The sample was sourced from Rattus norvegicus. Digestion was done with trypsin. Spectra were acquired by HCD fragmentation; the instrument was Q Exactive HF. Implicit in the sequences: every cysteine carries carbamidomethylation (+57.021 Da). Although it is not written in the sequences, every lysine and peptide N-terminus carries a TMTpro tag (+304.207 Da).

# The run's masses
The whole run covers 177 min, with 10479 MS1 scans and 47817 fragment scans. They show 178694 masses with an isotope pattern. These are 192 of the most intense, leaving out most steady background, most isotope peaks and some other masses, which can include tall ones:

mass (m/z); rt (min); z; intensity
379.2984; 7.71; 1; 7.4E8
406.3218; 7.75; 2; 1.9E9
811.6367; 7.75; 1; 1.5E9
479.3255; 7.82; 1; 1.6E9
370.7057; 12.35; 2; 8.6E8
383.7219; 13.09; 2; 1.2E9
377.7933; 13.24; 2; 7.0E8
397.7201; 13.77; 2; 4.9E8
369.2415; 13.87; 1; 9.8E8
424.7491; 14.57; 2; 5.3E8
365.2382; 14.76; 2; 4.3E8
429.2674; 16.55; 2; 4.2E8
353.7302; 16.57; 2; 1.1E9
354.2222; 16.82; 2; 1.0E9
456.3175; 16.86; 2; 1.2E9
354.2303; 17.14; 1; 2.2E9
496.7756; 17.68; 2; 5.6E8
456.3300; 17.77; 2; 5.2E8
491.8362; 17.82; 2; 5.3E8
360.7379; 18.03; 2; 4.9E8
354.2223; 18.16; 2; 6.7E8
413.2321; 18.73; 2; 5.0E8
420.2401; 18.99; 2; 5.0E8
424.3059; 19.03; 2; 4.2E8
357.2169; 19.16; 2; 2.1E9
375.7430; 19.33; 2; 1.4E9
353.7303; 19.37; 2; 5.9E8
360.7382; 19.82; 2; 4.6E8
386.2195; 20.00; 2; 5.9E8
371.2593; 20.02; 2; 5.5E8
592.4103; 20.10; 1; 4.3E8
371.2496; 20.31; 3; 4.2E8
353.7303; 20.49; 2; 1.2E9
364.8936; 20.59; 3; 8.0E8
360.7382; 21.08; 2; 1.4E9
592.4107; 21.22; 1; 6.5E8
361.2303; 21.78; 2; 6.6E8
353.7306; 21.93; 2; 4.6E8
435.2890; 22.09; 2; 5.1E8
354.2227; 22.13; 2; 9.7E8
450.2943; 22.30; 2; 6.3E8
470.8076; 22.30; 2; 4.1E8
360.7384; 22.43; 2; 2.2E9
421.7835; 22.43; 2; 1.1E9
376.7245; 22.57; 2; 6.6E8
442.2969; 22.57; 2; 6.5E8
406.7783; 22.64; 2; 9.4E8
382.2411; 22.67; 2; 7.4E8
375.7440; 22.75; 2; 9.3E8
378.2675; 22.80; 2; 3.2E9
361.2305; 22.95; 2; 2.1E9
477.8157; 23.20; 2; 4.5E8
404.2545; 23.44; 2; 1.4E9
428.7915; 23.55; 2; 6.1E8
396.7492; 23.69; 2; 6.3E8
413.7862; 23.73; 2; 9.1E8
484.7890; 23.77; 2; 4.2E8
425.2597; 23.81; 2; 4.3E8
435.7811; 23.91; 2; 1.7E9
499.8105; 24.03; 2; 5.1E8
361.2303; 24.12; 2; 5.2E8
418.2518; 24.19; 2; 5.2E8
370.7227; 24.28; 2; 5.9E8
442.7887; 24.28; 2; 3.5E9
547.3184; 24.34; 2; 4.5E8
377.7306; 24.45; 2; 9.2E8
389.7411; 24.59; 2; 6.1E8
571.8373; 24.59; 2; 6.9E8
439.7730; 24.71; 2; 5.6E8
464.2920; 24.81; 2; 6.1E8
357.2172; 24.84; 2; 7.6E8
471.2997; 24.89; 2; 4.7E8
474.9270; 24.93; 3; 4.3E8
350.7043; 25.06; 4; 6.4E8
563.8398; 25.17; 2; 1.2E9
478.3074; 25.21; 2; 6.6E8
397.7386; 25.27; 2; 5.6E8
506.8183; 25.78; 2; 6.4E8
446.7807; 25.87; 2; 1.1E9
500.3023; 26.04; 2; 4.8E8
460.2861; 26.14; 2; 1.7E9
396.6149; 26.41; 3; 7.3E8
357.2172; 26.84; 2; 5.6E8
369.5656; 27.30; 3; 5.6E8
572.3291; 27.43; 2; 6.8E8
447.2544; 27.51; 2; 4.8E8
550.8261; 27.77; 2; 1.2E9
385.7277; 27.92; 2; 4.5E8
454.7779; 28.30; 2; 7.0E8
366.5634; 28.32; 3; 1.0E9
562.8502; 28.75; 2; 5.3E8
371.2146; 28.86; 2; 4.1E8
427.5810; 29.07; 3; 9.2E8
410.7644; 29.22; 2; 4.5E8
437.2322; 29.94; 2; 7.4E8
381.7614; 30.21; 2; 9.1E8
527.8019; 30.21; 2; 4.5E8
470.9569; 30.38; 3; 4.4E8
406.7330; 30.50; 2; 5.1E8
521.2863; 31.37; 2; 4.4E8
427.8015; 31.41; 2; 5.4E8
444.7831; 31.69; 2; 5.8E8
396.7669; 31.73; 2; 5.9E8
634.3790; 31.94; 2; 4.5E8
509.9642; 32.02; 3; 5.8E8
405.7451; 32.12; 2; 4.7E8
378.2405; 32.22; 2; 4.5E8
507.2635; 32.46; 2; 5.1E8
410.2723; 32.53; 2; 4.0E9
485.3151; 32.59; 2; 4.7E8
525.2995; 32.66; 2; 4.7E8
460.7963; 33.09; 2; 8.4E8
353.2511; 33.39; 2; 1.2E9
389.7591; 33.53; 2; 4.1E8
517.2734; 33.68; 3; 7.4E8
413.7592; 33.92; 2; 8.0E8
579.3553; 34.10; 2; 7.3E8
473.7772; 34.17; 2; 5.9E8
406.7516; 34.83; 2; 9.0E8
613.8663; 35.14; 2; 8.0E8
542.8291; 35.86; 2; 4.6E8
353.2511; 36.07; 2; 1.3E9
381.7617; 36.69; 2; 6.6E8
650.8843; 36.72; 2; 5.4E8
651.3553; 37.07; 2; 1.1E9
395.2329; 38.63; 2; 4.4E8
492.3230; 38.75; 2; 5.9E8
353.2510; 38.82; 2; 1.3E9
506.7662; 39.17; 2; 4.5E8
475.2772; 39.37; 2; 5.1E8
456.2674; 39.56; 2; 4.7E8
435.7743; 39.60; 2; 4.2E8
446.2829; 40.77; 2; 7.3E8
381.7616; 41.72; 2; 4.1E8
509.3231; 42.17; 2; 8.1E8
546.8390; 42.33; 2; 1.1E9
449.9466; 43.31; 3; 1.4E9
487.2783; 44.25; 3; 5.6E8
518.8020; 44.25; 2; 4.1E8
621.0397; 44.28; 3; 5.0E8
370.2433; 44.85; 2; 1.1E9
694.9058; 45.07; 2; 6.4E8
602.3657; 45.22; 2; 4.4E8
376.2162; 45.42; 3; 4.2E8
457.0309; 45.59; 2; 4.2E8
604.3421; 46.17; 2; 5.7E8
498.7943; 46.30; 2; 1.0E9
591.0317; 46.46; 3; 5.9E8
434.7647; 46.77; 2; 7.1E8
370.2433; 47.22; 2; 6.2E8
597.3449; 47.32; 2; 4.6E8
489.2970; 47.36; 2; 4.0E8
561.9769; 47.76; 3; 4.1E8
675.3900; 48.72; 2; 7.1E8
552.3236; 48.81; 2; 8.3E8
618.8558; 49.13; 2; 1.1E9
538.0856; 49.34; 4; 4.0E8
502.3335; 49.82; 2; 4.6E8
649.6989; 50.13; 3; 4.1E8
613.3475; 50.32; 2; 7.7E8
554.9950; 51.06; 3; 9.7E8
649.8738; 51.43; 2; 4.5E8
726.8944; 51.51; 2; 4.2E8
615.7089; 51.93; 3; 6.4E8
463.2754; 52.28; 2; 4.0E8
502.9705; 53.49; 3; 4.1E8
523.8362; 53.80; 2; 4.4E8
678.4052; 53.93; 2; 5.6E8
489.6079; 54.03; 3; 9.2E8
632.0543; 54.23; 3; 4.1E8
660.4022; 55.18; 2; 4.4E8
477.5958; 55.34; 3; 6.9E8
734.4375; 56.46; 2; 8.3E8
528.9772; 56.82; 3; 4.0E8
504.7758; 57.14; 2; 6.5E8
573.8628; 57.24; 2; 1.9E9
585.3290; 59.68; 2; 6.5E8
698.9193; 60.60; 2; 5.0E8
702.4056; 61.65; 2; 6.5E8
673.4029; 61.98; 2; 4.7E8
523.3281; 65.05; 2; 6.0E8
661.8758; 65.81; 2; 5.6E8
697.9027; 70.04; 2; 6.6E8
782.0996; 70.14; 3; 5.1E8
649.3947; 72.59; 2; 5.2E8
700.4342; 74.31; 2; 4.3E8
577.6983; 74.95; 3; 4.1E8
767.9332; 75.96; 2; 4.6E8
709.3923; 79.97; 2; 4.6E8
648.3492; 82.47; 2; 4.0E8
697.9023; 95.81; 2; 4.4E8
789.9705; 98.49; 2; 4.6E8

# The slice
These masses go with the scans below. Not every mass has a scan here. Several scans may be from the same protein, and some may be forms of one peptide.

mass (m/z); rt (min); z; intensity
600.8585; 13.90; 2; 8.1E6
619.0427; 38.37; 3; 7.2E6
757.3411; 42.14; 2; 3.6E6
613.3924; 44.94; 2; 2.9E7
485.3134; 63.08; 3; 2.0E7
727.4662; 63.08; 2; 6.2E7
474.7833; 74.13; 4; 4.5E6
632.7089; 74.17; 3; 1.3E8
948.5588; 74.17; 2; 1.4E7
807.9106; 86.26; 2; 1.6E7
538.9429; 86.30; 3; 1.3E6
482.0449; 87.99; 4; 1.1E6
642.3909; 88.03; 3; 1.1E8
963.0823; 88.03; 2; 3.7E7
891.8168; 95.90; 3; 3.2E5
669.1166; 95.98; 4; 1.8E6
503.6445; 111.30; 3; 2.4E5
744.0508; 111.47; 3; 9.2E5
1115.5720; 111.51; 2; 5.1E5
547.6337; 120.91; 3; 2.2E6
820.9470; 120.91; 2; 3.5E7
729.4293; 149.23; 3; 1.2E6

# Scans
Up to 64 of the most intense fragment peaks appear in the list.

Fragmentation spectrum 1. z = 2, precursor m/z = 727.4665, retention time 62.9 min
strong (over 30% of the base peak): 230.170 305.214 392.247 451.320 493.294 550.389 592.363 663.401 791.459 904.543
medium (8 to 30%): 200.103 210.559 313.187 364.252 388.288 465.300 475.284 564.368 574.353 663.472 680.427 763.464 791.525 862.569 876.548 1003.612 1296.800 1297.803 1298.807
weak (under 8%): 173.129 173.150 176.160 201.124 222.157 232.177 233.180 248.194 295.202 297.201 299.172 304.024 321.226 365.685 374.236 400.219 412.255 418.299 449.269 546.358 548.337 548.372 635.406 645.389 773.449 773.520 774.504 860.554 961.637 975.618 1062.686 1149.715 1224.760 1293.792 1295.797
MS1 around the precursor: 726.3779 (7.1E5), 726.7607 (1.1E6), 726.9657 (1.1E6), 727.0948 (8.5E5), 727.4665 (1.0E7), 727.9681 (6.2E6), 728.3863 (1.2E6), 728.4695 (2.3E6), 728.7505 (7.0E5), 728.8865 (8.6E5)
Suggested sequence: STVAQLVK (prob. 99%)
From: ATP synthase F(1) complex subunit alpha, mitochondrial (Atp5f1a, P15999)
What each peak is:
  173.13 internal-TV-CO
  200.10 internal-AQ
  201.12 internal-TV
  299.17 internal-VAQ
  305.21 whole tag
  313.19 internal-AQL
  364.25 a1
  392.25 b1
  400.22 internal-TVAQ
  412.26 internal-VAQL
  451.32 y1
  465.30 a2
  475.28 b2-H2O
  493.29 b2
  550.39 y2
  564.37 a3
  574.35 b3-H2O
  592.36 b3
  635.41 a4
  645.39 b4-H2O
  663.40 b4
  663.47 y3
  763.46 a5
  773.45 b5-H2O
  773.52 y4-H2O
  774.50 y4-NH3
  791.46 b5
  791.53 y4
  862.57 y5
  876.55 a6
  904.54 b6
  961.64 y6
  975.62 a7
  1003.61 b7
  1062.69 y7

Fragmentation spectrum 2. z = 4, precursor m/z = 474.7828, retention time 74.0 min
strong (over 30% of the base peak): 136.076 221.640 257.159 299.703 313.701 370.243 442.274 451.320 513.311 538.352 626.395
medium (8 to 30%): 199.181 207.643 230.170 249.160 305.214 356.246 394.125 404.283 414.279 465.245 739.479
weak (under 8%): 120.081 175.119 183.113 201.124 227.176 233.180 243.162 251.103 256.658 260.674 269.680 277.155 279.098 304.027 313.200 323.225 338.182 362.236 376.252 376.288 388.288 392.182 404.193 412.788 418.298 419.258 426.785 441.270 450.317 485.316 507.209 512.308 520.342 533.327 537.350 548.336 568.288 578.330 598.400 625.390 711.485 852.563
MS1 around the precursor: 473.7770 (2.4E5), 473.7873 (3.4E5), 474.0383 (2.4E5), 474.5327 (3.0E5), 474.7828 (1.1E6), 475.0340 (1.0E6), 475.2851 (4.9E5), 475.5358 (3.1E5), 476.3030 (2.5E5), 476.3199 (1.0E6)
Suggested sequence: HALIIYDDLSK (prob. 99%)
From: ATP synthase F(1) complex subunit alpha, mitochondrial (Atp5f1a, P15999)
What each peak is:
  136.08 Y immonium
  183.11 internal-LS-H2O
  199.18 internal-LI-CO
  201.12 internal-LS
  221.64 b1(2+)
  227.18 internal-LI
  249.16 internal-IY-CO
  251.10 internal-YD-CO
  257.16 b2(2+)
  260.67 y2-H2O(2+)
  269.68 y2(2+)
  277.16 internal-IY
  279.10 internal-YD
  305.21 whole tag
  313.70 b3(2+)
  370.24 b4(2+)
  392.18 internal-IYD
  394.13 internal-YDD
  414.28 a1
  426.79 b5(2+)
  442.27 b1
  451.32 y1
  485.32 a2
  507.21 internal-IYDD
  513.31 b2
  520.34 y2-H2O
  538.35 y2
  598.40 a3
  626.40 b3
  711.49 a4
  739.48 b4
  852.56 b5

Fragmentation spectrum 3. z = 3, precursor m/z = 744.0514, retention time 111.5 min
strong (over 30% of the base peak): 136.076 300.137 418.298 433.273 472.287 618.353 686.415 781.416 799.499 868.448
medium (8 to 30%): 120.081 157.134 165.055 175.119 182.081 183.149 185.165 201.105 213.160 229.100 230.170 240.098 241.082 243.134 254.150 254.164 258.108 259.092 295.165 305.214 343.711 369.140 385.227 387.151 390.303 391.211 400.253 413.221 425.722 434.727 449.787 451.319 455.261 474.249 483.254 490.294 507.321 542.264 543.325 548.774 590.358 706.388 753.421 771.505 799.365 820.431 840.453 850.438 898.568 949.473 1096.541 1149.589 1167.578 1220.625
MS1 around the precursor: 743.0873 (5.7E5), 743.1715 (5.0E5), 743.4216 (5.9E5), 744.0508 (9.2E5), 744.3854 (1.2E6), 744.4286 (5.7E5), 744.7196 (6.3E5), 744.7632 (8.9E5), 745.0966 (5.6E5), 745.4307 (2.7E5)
Suggested sequence: QGQYSPMAIEEQVAVIY (prob. 99%)
From: ATP synthase F(1) complex subunit alpha, mitochondrial (Atp5f1a, P15999)
What each peak is:
  136.08 Y immonium
  182.08 y1
  295.17 y2
  300.14 internal-PMA
  305.21 whole tag
  369.14 internal-EEQ-H2O
  387.15 internal-EEQ
  413.22 internal-PMAI
  433.27 b1
  472.29 b2-H2O
  490.29 b2
  542.26 internal-PMAIE
  590.36 a3
  618.35 b3
  753.42 a4
  781.42 b4
  840.45 a5
  850.44 b5-H2O
  868.45 b5
  1096.54 b7
  1167.58 b8

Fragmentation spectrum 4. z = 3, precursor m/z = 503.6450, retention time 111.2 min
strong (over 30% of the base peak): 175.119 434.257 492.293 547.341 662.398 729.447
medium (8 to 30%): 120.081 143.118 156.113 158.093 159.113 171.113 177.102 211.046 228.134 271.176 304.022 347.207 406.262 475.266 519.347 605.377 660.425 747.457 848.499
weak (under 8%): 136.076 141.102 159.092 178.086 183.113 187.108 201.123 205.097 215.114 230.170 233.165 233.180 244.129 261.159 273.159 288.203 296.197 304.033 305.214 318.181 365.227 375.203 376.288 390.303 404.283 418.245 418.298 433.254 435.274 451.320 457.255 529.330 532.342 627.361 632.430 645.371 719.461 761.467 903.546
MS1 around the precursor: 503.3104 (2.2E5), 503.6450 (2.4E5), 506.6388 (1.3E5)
Suggested sequence: ELLSVGLGFLR via the M+1 peak (prob. 99%)
From: Protein LYRIC (Mtdh, Q9Z1W6)
What each peak is:
  120.08 F immonium
  143.12 internal-GL-CO
  158.09 y1-NH3
  159.11 internal-SV-CO
  171.11 internal-GL
  175.12 y1
  177.10 internal-GF-CO
  183.11 internal-LS-H2O
  187.11 internal-SV
  201.12 internal-LS
  205.10 internal-GF
  228.13 internal-GLG
  233.17 internal-FL-CO
  244.13 internal-SVG
  261.16 internal-FL
  271.18 y2-NH3
  288.20 y2
  305.21 whole tag
  318.18 internal-LGF
  375.20 internal-GLGF
  406.26 a1
  418.25 y3-NH3
  434.26 b1
  435.27 y3
  475.27 y4-NH3
  492.29 y4
  519.35 a2
  529.33 b2-H2O
  547.34 b2
  605.38 y5
  632.43 a3
  645.37 y6-NH3
  660.43 b3
  662.40 y6
  719.46 a4
  729.45 b4-H2O
  747.46 b4
  761.47 y7
  848.50 y8
  903.55 b6

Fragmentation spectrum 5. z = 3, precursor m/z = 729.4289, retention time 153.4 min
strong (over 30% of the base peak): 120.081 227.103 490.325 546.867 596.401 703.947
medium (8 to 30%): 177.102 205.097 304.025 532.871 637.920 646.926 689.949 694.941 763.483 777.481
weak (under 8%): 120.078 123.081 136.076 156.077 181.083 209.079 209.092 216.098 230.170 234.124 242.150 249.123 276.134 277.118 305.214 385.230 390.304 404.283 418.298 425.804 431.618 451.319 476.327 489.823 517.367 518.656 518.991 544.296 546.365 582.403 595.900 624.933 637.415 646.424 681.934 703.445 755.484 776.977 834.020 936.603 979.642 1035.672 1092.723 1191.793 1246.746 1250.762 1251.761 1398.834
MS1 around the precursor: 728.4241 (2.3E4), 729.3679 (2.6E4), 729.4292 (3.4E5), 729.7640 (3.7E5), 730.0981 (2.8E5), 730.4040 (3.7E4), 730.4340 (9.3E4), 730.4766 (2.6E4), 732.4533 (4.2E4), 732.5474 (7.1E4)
Suggested sequence: LKEIVTNFLAGFEP (prob. 99%)
From: ATP synthase F(1) complex subunit alpha, mitochondrial (Atp5f1a, P15999)
What each peak is:
  120.08 F immonium
  177.10 internal-GF-CO
  205.10 internal-GF
  216.10 internal-TN
  227.10 y2-H2O
  242.15 internal-LAG
  249.12 internal-FE-CO
  276.13 internal-AGF
  277.12 internal-FE
  305.21 whole tag
  390.30 a1
  418.30 b1
  425.80 b2(2+)
  490.33 b3(2+)
  546.87 b4(2+)
  596.40 b5(2+)
  637.92 b6-H2O(2+)
  646.93 b6(2+)
  694.94 b7-H2O(2+)
  703.95 b7(2+)
  777.48 b8(2+)
  834.02 b9(2+)
  979.64 b3
  1092.72 b4
  1191.79 b5

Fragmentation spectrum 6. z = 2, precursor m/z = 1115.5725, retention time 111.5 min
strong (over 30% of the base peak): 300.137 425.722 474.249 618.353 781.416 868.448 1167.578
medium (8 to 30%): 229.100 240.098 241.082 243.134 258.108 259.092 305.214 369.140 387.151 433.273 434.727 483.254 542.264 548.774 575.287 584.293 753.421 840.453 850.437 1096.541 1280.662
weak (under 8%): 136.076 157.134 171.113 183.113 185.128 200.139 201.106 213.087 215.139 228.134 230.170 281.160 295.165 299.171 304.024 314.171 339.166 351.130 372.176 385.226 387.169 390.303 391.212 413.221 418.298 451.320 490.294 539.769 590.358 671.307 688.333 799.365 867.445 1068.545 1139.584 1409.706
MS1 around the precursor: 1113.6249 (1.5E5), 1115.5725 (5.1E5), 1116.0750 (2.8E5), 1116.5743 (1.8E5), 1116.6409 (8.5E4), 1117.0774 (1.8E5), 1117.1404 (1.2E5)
Same neutral mass as scan 3, at another charge and at about the same time. Shared peaks include that scan's b1, b2, b3, b4, b5, b7, b8 and y2.
Suggested sequence: QGQYSPMAIEEQVAVIY (prob. 99%)
From: ATP synthase F(1) complex subunit alpha, mitochondrial (Atp5f1a, P15999)
What each peak is:
  136.08 Y immonium
  295.17 y2
  299.17 internal-QVA
  300.14 internal-PMA
  305.21 whole tag
  314.17 internal-AIE
  369.14 internal-EEQ-H2O
  372.18 internal-IEE
  387.15 internal-EEQ
  387.17 internal-SPMA
  413.22 internal-PMAI
  433.27 b1
  490.29 b2
  542.26 internal-PMAIE
  590.36 a3
  618.35 b3
  671.31 internal-PMAIEE
  753.42 a4
  781.42 b4
  840.45 a5
  850.44 b5-H2O
  868.45 b5
  1068.55 a7
  1096.54 b7
  1139.58 a8
  1167.58 b8
  1280.66 b9
  1409.71 b10

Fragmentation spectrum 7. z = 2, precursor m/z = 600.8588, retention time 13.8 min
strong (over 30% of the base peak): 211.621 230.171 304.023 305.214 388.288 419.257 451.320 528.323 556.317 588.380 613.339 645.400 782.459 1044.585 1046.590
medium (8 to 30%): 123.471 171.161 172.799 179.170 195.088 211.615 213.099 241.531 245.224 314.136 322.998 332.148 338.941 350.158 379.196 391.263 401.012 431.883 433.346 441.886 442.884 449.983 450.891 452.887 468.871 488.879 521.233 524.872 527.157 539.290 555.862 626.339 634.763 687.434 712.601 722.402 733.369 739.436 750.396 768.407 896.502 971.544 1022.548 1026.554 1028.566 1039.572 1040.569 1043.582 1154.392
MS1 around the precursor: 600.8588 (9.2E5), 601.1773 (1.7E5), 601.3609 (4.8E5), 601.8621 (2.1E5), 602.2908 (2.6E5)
Suggested sequence: unassigned

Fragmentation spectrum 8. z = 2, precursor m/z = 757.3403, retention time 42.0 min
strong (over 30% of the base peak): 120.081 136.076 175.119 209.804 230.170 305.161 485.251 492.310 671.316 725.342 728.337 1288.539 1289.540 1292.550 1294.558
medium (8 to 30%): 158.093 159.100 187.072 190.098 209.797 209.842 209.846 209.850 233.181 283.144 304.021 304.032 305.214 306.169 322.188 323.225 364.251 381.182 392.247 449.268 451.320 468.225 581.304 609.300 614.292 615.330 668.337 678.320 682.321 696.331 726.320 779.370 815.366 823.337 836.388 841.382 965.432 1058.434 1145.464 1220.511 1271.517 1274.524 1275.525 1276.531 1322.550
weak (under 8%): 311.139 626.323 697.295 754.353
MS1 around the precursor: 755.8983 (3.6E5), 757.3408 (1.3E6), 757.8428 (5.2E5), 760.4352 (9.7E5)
Suggested sequence: SGCSM(+15.99)GEYFR (prob. 99%)
From: ATP synthase F(1) complex subunit alpha, mitochondrial (Atp5f1a, P15999)
What each peak is:
  120.08 F immonium
  136.08 Y immonium
  158.09 y1-NH3
  175.12 y1
  305.16 y2-NH3
  305.21 whole tag
  322.19 y2
  364.25 a1
  392.25 b1
  449.27 b2
  468.23 y3-NH3
  485.25 y3
  581.30 a3
  609.30 b3
  614.29 y4
  668.34 a4
  671.32 y5
  678.32 b4-H2O
  696.33 b4
  725.34 parent-CH4SO(2+)
  754.35 y6-CH4SO
  779.37 b5-CH4SO
  836.39 b6-CH4SO
  841.38 y7-CH4SO
  965.43 b7-CH4SO
  1058.43 y9-CH4SO

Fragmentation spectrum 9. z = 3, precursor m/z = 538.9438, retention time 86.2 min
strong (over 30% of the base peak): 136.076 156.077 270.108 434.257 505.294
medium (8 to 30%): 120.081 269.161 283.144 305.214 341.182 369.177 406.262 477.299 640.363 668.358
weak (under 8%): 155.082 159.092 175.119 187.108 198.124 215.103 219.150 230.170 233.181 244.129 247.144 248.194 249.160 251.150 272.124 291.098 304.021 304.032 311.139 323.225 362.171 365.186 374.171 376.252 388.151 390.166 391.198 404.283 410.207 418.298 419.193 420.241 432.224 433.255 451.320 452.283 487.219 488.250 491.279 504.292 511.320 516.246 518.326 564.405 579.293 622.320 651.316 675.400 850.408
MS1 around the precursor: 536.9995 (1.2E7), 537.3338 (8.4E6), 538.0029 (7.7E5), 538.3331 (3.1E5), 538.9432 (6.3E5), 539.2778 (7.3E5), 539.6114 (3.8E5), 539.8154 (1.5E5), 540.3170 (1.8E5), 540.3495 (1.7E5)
Suggested sequence: EAYPGDVFYLH (prob. 99%)
From: ATP synthase F(1) complex subunit alpha, mitochondrial (Atp5f1a, P15999)
What each peak is:
  120.08 F immonium
  136.08 Y immonium
  155.08 internal-PG
  156.08 y1
  187.11 internal-DV-CO
  215.10 internal-DV
  219.15 internal-VF-CO
  247.14 internal-VF
  251.15 y2-H2O
  269.16 y2
  270.11 internal-PGD
  272.12 internal-GDV
  283.14 internal-FY-CO
  305.21 whole tag
  311.14 internal-FY
  362.17 internal-DVF
  369.18 internal-PGDV
  406.26 a1
  410.21 internal-VFY
  419.19 internal-GDVF
  432.22 y3
  434.26 b1
  477.30 a2
  505.29 b2
  516.25 internal-PGDVF
  579.29 y4
  640.36 a3
  668.36 b3
  850.41 y7

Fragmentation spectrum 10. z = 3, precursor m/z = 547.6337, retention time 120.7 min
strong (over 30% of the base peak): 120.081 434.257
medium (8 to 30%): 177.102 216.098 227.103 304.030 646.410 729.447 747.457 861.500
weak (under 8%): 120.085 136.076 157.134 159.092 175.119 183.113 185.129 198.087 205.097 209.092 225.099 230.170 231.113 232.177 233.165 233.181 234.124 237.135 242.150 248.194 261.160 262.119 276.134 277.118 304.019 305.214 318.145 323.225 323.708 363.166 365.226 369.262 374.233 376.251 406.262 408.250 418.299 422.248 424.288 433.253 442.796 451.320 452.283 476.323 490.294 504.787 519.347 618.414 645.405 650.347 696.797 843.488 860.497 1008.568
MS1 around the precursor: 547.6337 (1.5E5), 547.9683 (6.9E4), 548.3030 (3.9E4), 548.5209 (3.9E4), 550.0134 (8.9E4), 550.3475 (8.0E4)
Suggested sequence: EIVTNFLAGFEP (prob. 90%)
From: ATP synthase F(1) complex subunit alpha, mitochondrial (Atp5f1a, P15999)
What each peak is:
  120.08 F immonium
  157.13 internal-LA-CO
  177.10 internal-GF-CO
  185.13 internal-LA
  198.09 internal-TN-H2O
  205.10 internal-GF
  216.10 internal-TN
  227.10 y2-H2O
  233.17 internal-FL-CO
  234.12 internal-NF-CO
  242.15 internal-LAG
  261.16 internal-FL
  262.12 internal-NF
  276.13 internal-AGF
  277.12 internal-FE
  305.21 whole tag
  363.17 internal-TNF
  406.26 a1
  434.26 b1
  519.35 a2
  618.41 a3
  646.41 b3
  729.45 b4-H2O
  747.46 b4
  843.49 b5-H2O
  861.50 b5
  1008.57 b6

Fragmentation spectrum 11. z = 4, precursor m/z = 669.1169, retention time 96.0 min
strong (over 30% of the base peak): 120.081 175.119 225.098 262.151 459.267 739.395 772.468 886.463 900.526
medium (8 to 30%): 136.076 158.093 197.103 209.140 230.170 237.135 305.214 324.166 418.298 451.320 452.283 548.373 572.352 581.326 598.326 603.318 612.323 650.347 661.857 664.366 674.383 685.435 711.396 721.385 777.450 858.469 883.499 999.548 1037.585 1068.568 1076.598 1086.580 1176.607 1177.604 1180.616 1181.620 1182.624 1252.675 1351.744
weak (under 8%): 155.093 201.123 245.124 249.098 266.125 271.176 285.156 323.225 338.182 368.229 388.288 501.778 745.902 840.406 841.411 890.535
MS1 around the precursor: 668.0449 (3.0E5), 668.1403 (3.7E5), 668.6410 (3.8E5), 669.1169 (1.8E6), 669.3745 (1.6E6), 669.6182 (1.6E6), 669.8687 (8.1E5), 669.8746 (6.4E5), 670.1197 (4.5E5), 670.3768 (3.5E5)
Suggested sequence: FESAFLSHVVSQHQSLLGNIR (prob. 99%)
From: ATP synthase F(1) complex subunit alpha, mitochondrial (Atp5f1a, P15999)
What each peak is:
  120.08 F immonium
  158.09 y1-NH3
  175.12 y1
  197.10 internal-SH-CO
  201.12 internal-LS
  209.14 internal-HV-CO
  225.10 internal-SH
  237.14 internal-HV
  266.13 internal-QH
  271.18 y2-NH3
  285.16 internal-LGN
  305.21 whole tag
  324.17 internal-SHV
  338.18 internal-LSH
  452.28 b1
  459.27 y4
  572.35 y5
  581.33 b2
  603.32 b8-H2O(2+)
  612.32 b8(2+)
  650.35 b3-H2O
  661.86 b9(2+)
  685.44 y6
  711.40 b10(2+)
  721.39 b4-H2O
  739.40 b4
  745.90 b11-H2O(2+)
  772.47 y7
  858.47 a5
  883.50 y8-NH3
  886.46 b5
  900.53 y8
  999.55 b6
  1037.59 y9
  1068.57 b7-H2O
  1086.58 b7
  1252.68 y11
  1351.74 y12

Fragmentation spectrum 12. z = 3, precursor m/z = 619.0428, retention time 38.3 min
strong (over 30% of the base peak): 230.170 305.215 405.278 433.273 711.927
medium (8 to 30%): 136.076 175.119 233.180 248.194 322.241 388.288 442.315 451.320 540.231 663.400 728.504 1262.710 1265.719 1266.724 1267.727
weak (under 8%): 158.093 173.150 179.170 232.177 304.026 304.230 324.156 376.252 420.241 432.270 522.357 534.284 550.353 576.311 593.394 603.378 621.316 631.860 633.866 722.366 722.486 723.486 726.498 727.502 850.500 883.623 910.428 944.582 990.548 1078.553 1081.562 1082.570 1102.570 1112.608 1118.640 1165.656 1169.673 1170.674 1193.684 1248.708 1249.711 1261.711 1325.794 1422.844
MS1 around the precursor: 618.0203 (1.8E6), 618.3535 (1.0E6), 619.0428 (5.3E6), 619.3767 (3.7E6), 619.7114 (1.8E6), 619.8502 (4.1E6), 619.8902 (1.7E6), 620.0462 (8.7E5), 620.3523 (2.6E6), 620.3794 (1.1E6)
Suggested sequence: QPPETDKK (prob. 99%)
From: Protein LYRIC (Mtdh, Q9Z1W6)
What each peak is:
  305.22 whole tag
  324.16 internal-PPE
  405.28 a1
  433.27 b1
  442.32 y2(2+)
  451.32 y1
  540.23 internal-PPETD
  550.35 y4(2+)
  663.40 y6(2+)
  711.93 y7(2+)
  883.62 y2
  1325.79 y6
  1422.84 y7

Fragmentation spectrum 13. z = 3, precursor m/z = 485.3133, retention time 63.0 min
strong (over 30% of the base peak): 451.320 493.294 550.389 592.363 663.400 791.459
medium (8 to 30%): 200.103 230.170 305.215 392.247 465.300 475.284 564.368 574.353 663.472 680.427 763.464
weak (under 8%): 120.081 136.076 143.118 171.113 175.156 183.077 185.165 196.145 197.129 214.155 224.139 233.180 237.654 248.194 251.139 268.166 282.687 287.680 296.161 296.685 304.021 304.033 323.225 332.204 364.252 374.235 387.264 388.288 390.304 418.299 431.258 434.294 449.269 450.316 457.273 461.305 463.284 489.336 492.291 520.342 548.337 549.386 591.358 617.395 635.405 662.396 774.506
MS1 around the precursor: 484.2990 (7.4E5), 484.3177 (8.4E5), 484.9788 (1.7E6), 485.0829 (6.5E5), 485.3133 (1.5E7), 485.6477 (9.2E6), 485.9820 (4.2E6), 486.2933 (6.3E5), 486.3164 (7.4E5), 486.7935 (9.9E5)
The same neutral mass as scan 1, at another charge and at about the same time. Recurring here: scan 1's b1, b2, b3, b4, b5, y1, y2 and y3.
Suggested sequence: STVAQLVK (prob. 99%)
From: ATP synthase F(1) complex subunit alpha, mitochondrial (Atp5f1a, P15999)
What each peak is:
  143.12 internal-VA-CO
  171.11 internal-VA
  200.10 internal-AQ
  305.22 whole tag
  364.25 a1
  392.25 b1
  434.29 y1-NH3
  451.32 y1
  465.30 a2
  475.28 b2-H2O
  493.29 b2
  550.39 y2
  564.37 a3
  574.35 b3-H2O
  592.36 b3
  635.41 a4
  663.40 b4
  663.47 y3
  763.46 a5
  774.51 y4-NH3
  791.46 b5

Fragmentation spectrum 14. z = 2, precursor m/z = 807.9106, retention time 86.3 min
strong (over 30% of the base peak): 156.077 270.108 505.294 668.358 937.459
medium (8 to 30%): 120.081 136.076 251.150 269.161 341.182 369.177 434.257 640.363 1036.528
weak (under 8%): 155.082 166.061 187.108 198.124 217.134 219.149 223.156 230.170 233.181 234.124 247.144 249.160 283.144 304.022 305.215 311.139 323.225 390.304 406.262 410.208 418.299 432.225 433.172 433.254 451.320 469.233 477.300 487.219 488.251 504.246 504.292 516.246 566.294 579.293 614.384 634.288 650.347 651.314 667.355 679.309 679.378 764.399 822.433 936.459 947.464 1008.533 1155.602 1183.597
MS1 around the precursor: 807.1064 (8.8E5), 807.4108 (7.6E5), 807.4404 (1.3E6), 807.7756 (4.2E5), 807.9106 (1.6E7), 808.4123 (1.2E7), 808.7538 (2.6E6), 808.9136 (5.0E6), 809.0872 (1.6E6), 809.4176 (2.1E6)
The same neutral mass as scan 9, at another charge and at about the same time. Shared peaks include that scan's b1, b2, b3, y1, y2, y3 and y4.
Suggested sequence: EAYPGDVFYLH (prob. 99%)
From: ATP synthase F(1) complex subunit alpha, mitochondrial (Atp5f1a, P15999)
What each peak is:
  120.08 F immonium
  136.08 Y immonium
  155.08 internal-PG
  156.08 y1
  219.15 internal-VF-CO
  247.14 internal-VF
  251.15 y2-H2O
  269.16 y2
  270.11 internal-PGD
  283.14 internal-FY-CO
  305.22 whole tag
  311.14 internal-FY
  369.18 internal-PGDV
  406.26 a1
  410.21 internal-VFY
  432.23 y3
  433.17 internal-YPGD
  434.26 b1
  477.30 a2
  505.29 b2
  516.25 internal-PGDVF
  579.29 y4
  640.36 a3
  650.35 b3-H2O
  668.36 b3
  679.31 internal-PGDVFY
  822.43 b5
  937.46 b6
  947.46 y8
  1008.53 a7
  1036.53 b7
  1155.60 a8
  1183.60 b8

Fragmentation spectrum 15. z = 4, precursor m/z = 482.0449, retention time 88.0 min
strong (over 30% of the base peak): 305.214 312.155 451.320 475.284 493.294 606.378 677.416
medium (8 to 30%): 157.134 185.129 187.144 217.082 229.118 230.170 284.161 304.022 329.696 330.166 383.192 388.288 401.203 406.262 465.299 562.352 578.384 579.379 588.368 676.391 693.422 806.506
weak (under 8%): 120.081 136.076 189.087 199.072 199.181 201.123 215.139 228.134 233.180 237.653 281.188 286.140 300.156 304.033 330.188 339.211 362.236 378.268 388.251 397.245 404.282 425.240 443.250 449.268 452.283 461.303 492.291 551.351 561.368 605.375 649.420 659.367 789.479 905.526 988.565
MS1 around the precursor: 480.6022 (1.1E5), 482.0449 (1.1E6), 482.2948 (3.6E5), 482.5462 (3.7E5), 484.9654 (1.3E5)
Suggested sequence: TSIAIDTIINQK (prob. 99%)
From: ATP synthase F(1) complex subunit alpha, mitochondrial (Atp5f1a, P15999)
What each peak is:
  157.13 internal-IA-CO
  185.13 internal-IA
  187.14 internal-TI-CO
  189.09 internal-DT-CO
  199.07 internal-DT-H2O
  201.12 internal-SI
  215.14 internal-TI
  217.08 internal-DT
  228.13 internal-IN
  229.12 internal-ID
  300.16 internal-AID
  305.21 whole tag
  312.16 internal-IDT-H2O
  330.17 internal-IDT
  378.27 a1
  401.20 internal-AIDT
  406.26 b1
  443.25 internal-IDTI
  451.32 y1
  465.30 a2
  475.28 b2-H2O
  493.29 b2
  561.37 y2-H2O
  562.35 y2-NH3
  578.38 a3
  579.38 y2
  588.37 b3-H2O
  606.38 b3
  649.42 a4
  676.39 y3-NH3
  677.42 b4
  693.42 y3
  789.48 y4-NH3
  806.51 y4
  905.53 b6
  988.57 b7-H2O

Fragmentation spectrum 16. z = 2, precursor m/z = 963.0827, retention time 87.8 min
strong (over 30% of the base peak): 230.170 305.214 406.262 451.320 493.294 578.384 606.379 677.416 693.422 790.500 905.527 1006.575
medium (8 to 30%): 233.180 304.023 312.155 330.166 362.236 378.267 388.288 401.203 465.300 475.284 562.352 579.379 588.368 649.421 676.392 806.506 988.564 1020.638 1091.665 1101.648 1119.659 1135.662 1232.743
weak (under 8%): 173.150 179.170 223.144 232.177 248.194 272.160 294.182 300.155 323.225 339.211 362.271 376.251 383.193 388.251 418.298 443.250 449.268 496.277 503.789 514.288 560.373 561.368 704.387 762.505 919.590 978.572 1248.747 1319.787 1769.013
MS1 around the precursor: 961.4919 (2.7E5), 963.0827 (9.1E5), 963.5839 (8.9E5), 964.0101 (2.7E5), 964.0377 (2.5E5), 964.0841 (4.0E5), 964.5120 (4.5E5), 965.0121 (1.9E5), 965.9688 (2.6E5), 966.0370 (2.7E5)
The same neutral mass as scan 15, at another charge and at about the same time. The peaks in common include scan 15's b2, b3, b4, b6, y1, y2, y3 and y4.
Suggested sequence: TSIAIDTIINQK (prob. 99%)
From: ATP synthase F(1) complex subunit alpha, mitochondrial (Atp5f1a, P15999)
What each peak is:
  272.16 internal-SIA
  300.16 internal-AID
  305.21 whole tag
  312.16 internal-IDT-H2O
  330.17 internal-IDT
  378.27 a1
  401.20 internal-AIDT
  406.26 b1
  443.25 internal-IDTI
  451.32 y1
  465.30 a2
  475.28 b2-H2O
  493.29 b2
  561.37 y2-H2O
  562.35 y2-NH3
  578.38 a3
  579.38 y2
  588.37 b3-H2O
  606.38 b3
  649.42 a4
  676.39 y3-NH3
  677.42 b4
  693.42 y3
  762.51 a5
  790.50 b5
  806.51 y4
  905.53 b6
  919.59 y5
  988.56 b7-H2O
  1006.58 b7
  1020.64 y6
  1091.67 a8
  1101.65 b8-H2O
  1119.66 b8
  1135.66 y7
  1232.74 b9
  1248.75 y8
  1319.79 y9

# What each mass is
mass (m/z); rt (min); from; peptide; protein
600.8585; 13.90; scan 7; unknown; -
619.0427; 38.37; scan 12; QPPETDKK; Mtdh
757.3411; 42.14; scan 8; SGCSM(+15.99)GEYFR; Atp5f1a
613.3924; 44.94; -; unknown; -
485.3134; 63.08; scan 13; STVAQLVK; Atp5f1a
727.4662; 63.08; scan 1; STVAQLVK; Atp5f1a
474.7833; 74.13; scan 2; HALIIYDDLSK; Atp5f1a
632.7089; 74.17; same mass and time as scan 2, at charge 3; HALIIYDDLSK; Atp5f1a
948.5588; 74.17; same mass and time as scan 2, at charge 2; HALIIYDDLSK; Atp5f1a
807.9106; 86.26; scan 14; EAYPGDVFYLH; Atp5f1a
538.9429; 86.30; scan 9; EAYPGDVFYLH; Atp5f1a
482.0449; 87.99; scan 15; TSIAIDTIINQK; Atp5f1a
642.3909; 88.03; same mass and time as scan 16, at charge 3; TSIAIDTIINQK; Atp5f1a
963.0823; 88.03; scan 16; TSIAIDTIINQK; Atp5f1a
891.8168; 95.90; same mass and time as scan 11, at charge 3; FESAFLSHVVSQHQSLLGNIR; Atp5f1a
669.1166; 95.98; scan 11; FESAFLSHVVSQHQSLLGNIR; Atp5f1a
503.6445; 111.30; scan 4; ELLSVGLGFLR via the M+1 peak; Mtdh
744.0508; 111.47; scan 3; QGQYSPMAIEEQVAVIY; Atp5f1a
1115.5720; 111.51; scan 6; QGQYSPMAIEEQVAVIY; Atp5f1a
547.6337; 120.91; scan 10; EIVTNFLAGFEP; Atp5f1a
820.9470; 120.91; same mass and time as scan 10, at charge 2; EIVTNFLAGFEP; Atp5f1a
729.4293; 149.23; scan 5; LKEIVTNFLAGFEP; Atp5f1a

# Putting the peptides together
- Scans 1, 2, 3, 5, 6, 8, 9, 10, 11, 13, 14, 15 and 16: 9 peptides of ATP synthase F(1) complex subunit alpha, mitochondrial (Atp5f1a, P15999). These scans cover residues 219-230, 254-261, 292-301, 306-316, 335-345, 473-489, 507-527 and 540-553 of its 553 residues.
- Scans 4 and 12: 2 peptides of Protein LYRIC (Mtdh, Q9Z1W6). These scans cover residues 23-33 and 150-157 of its 581 residues.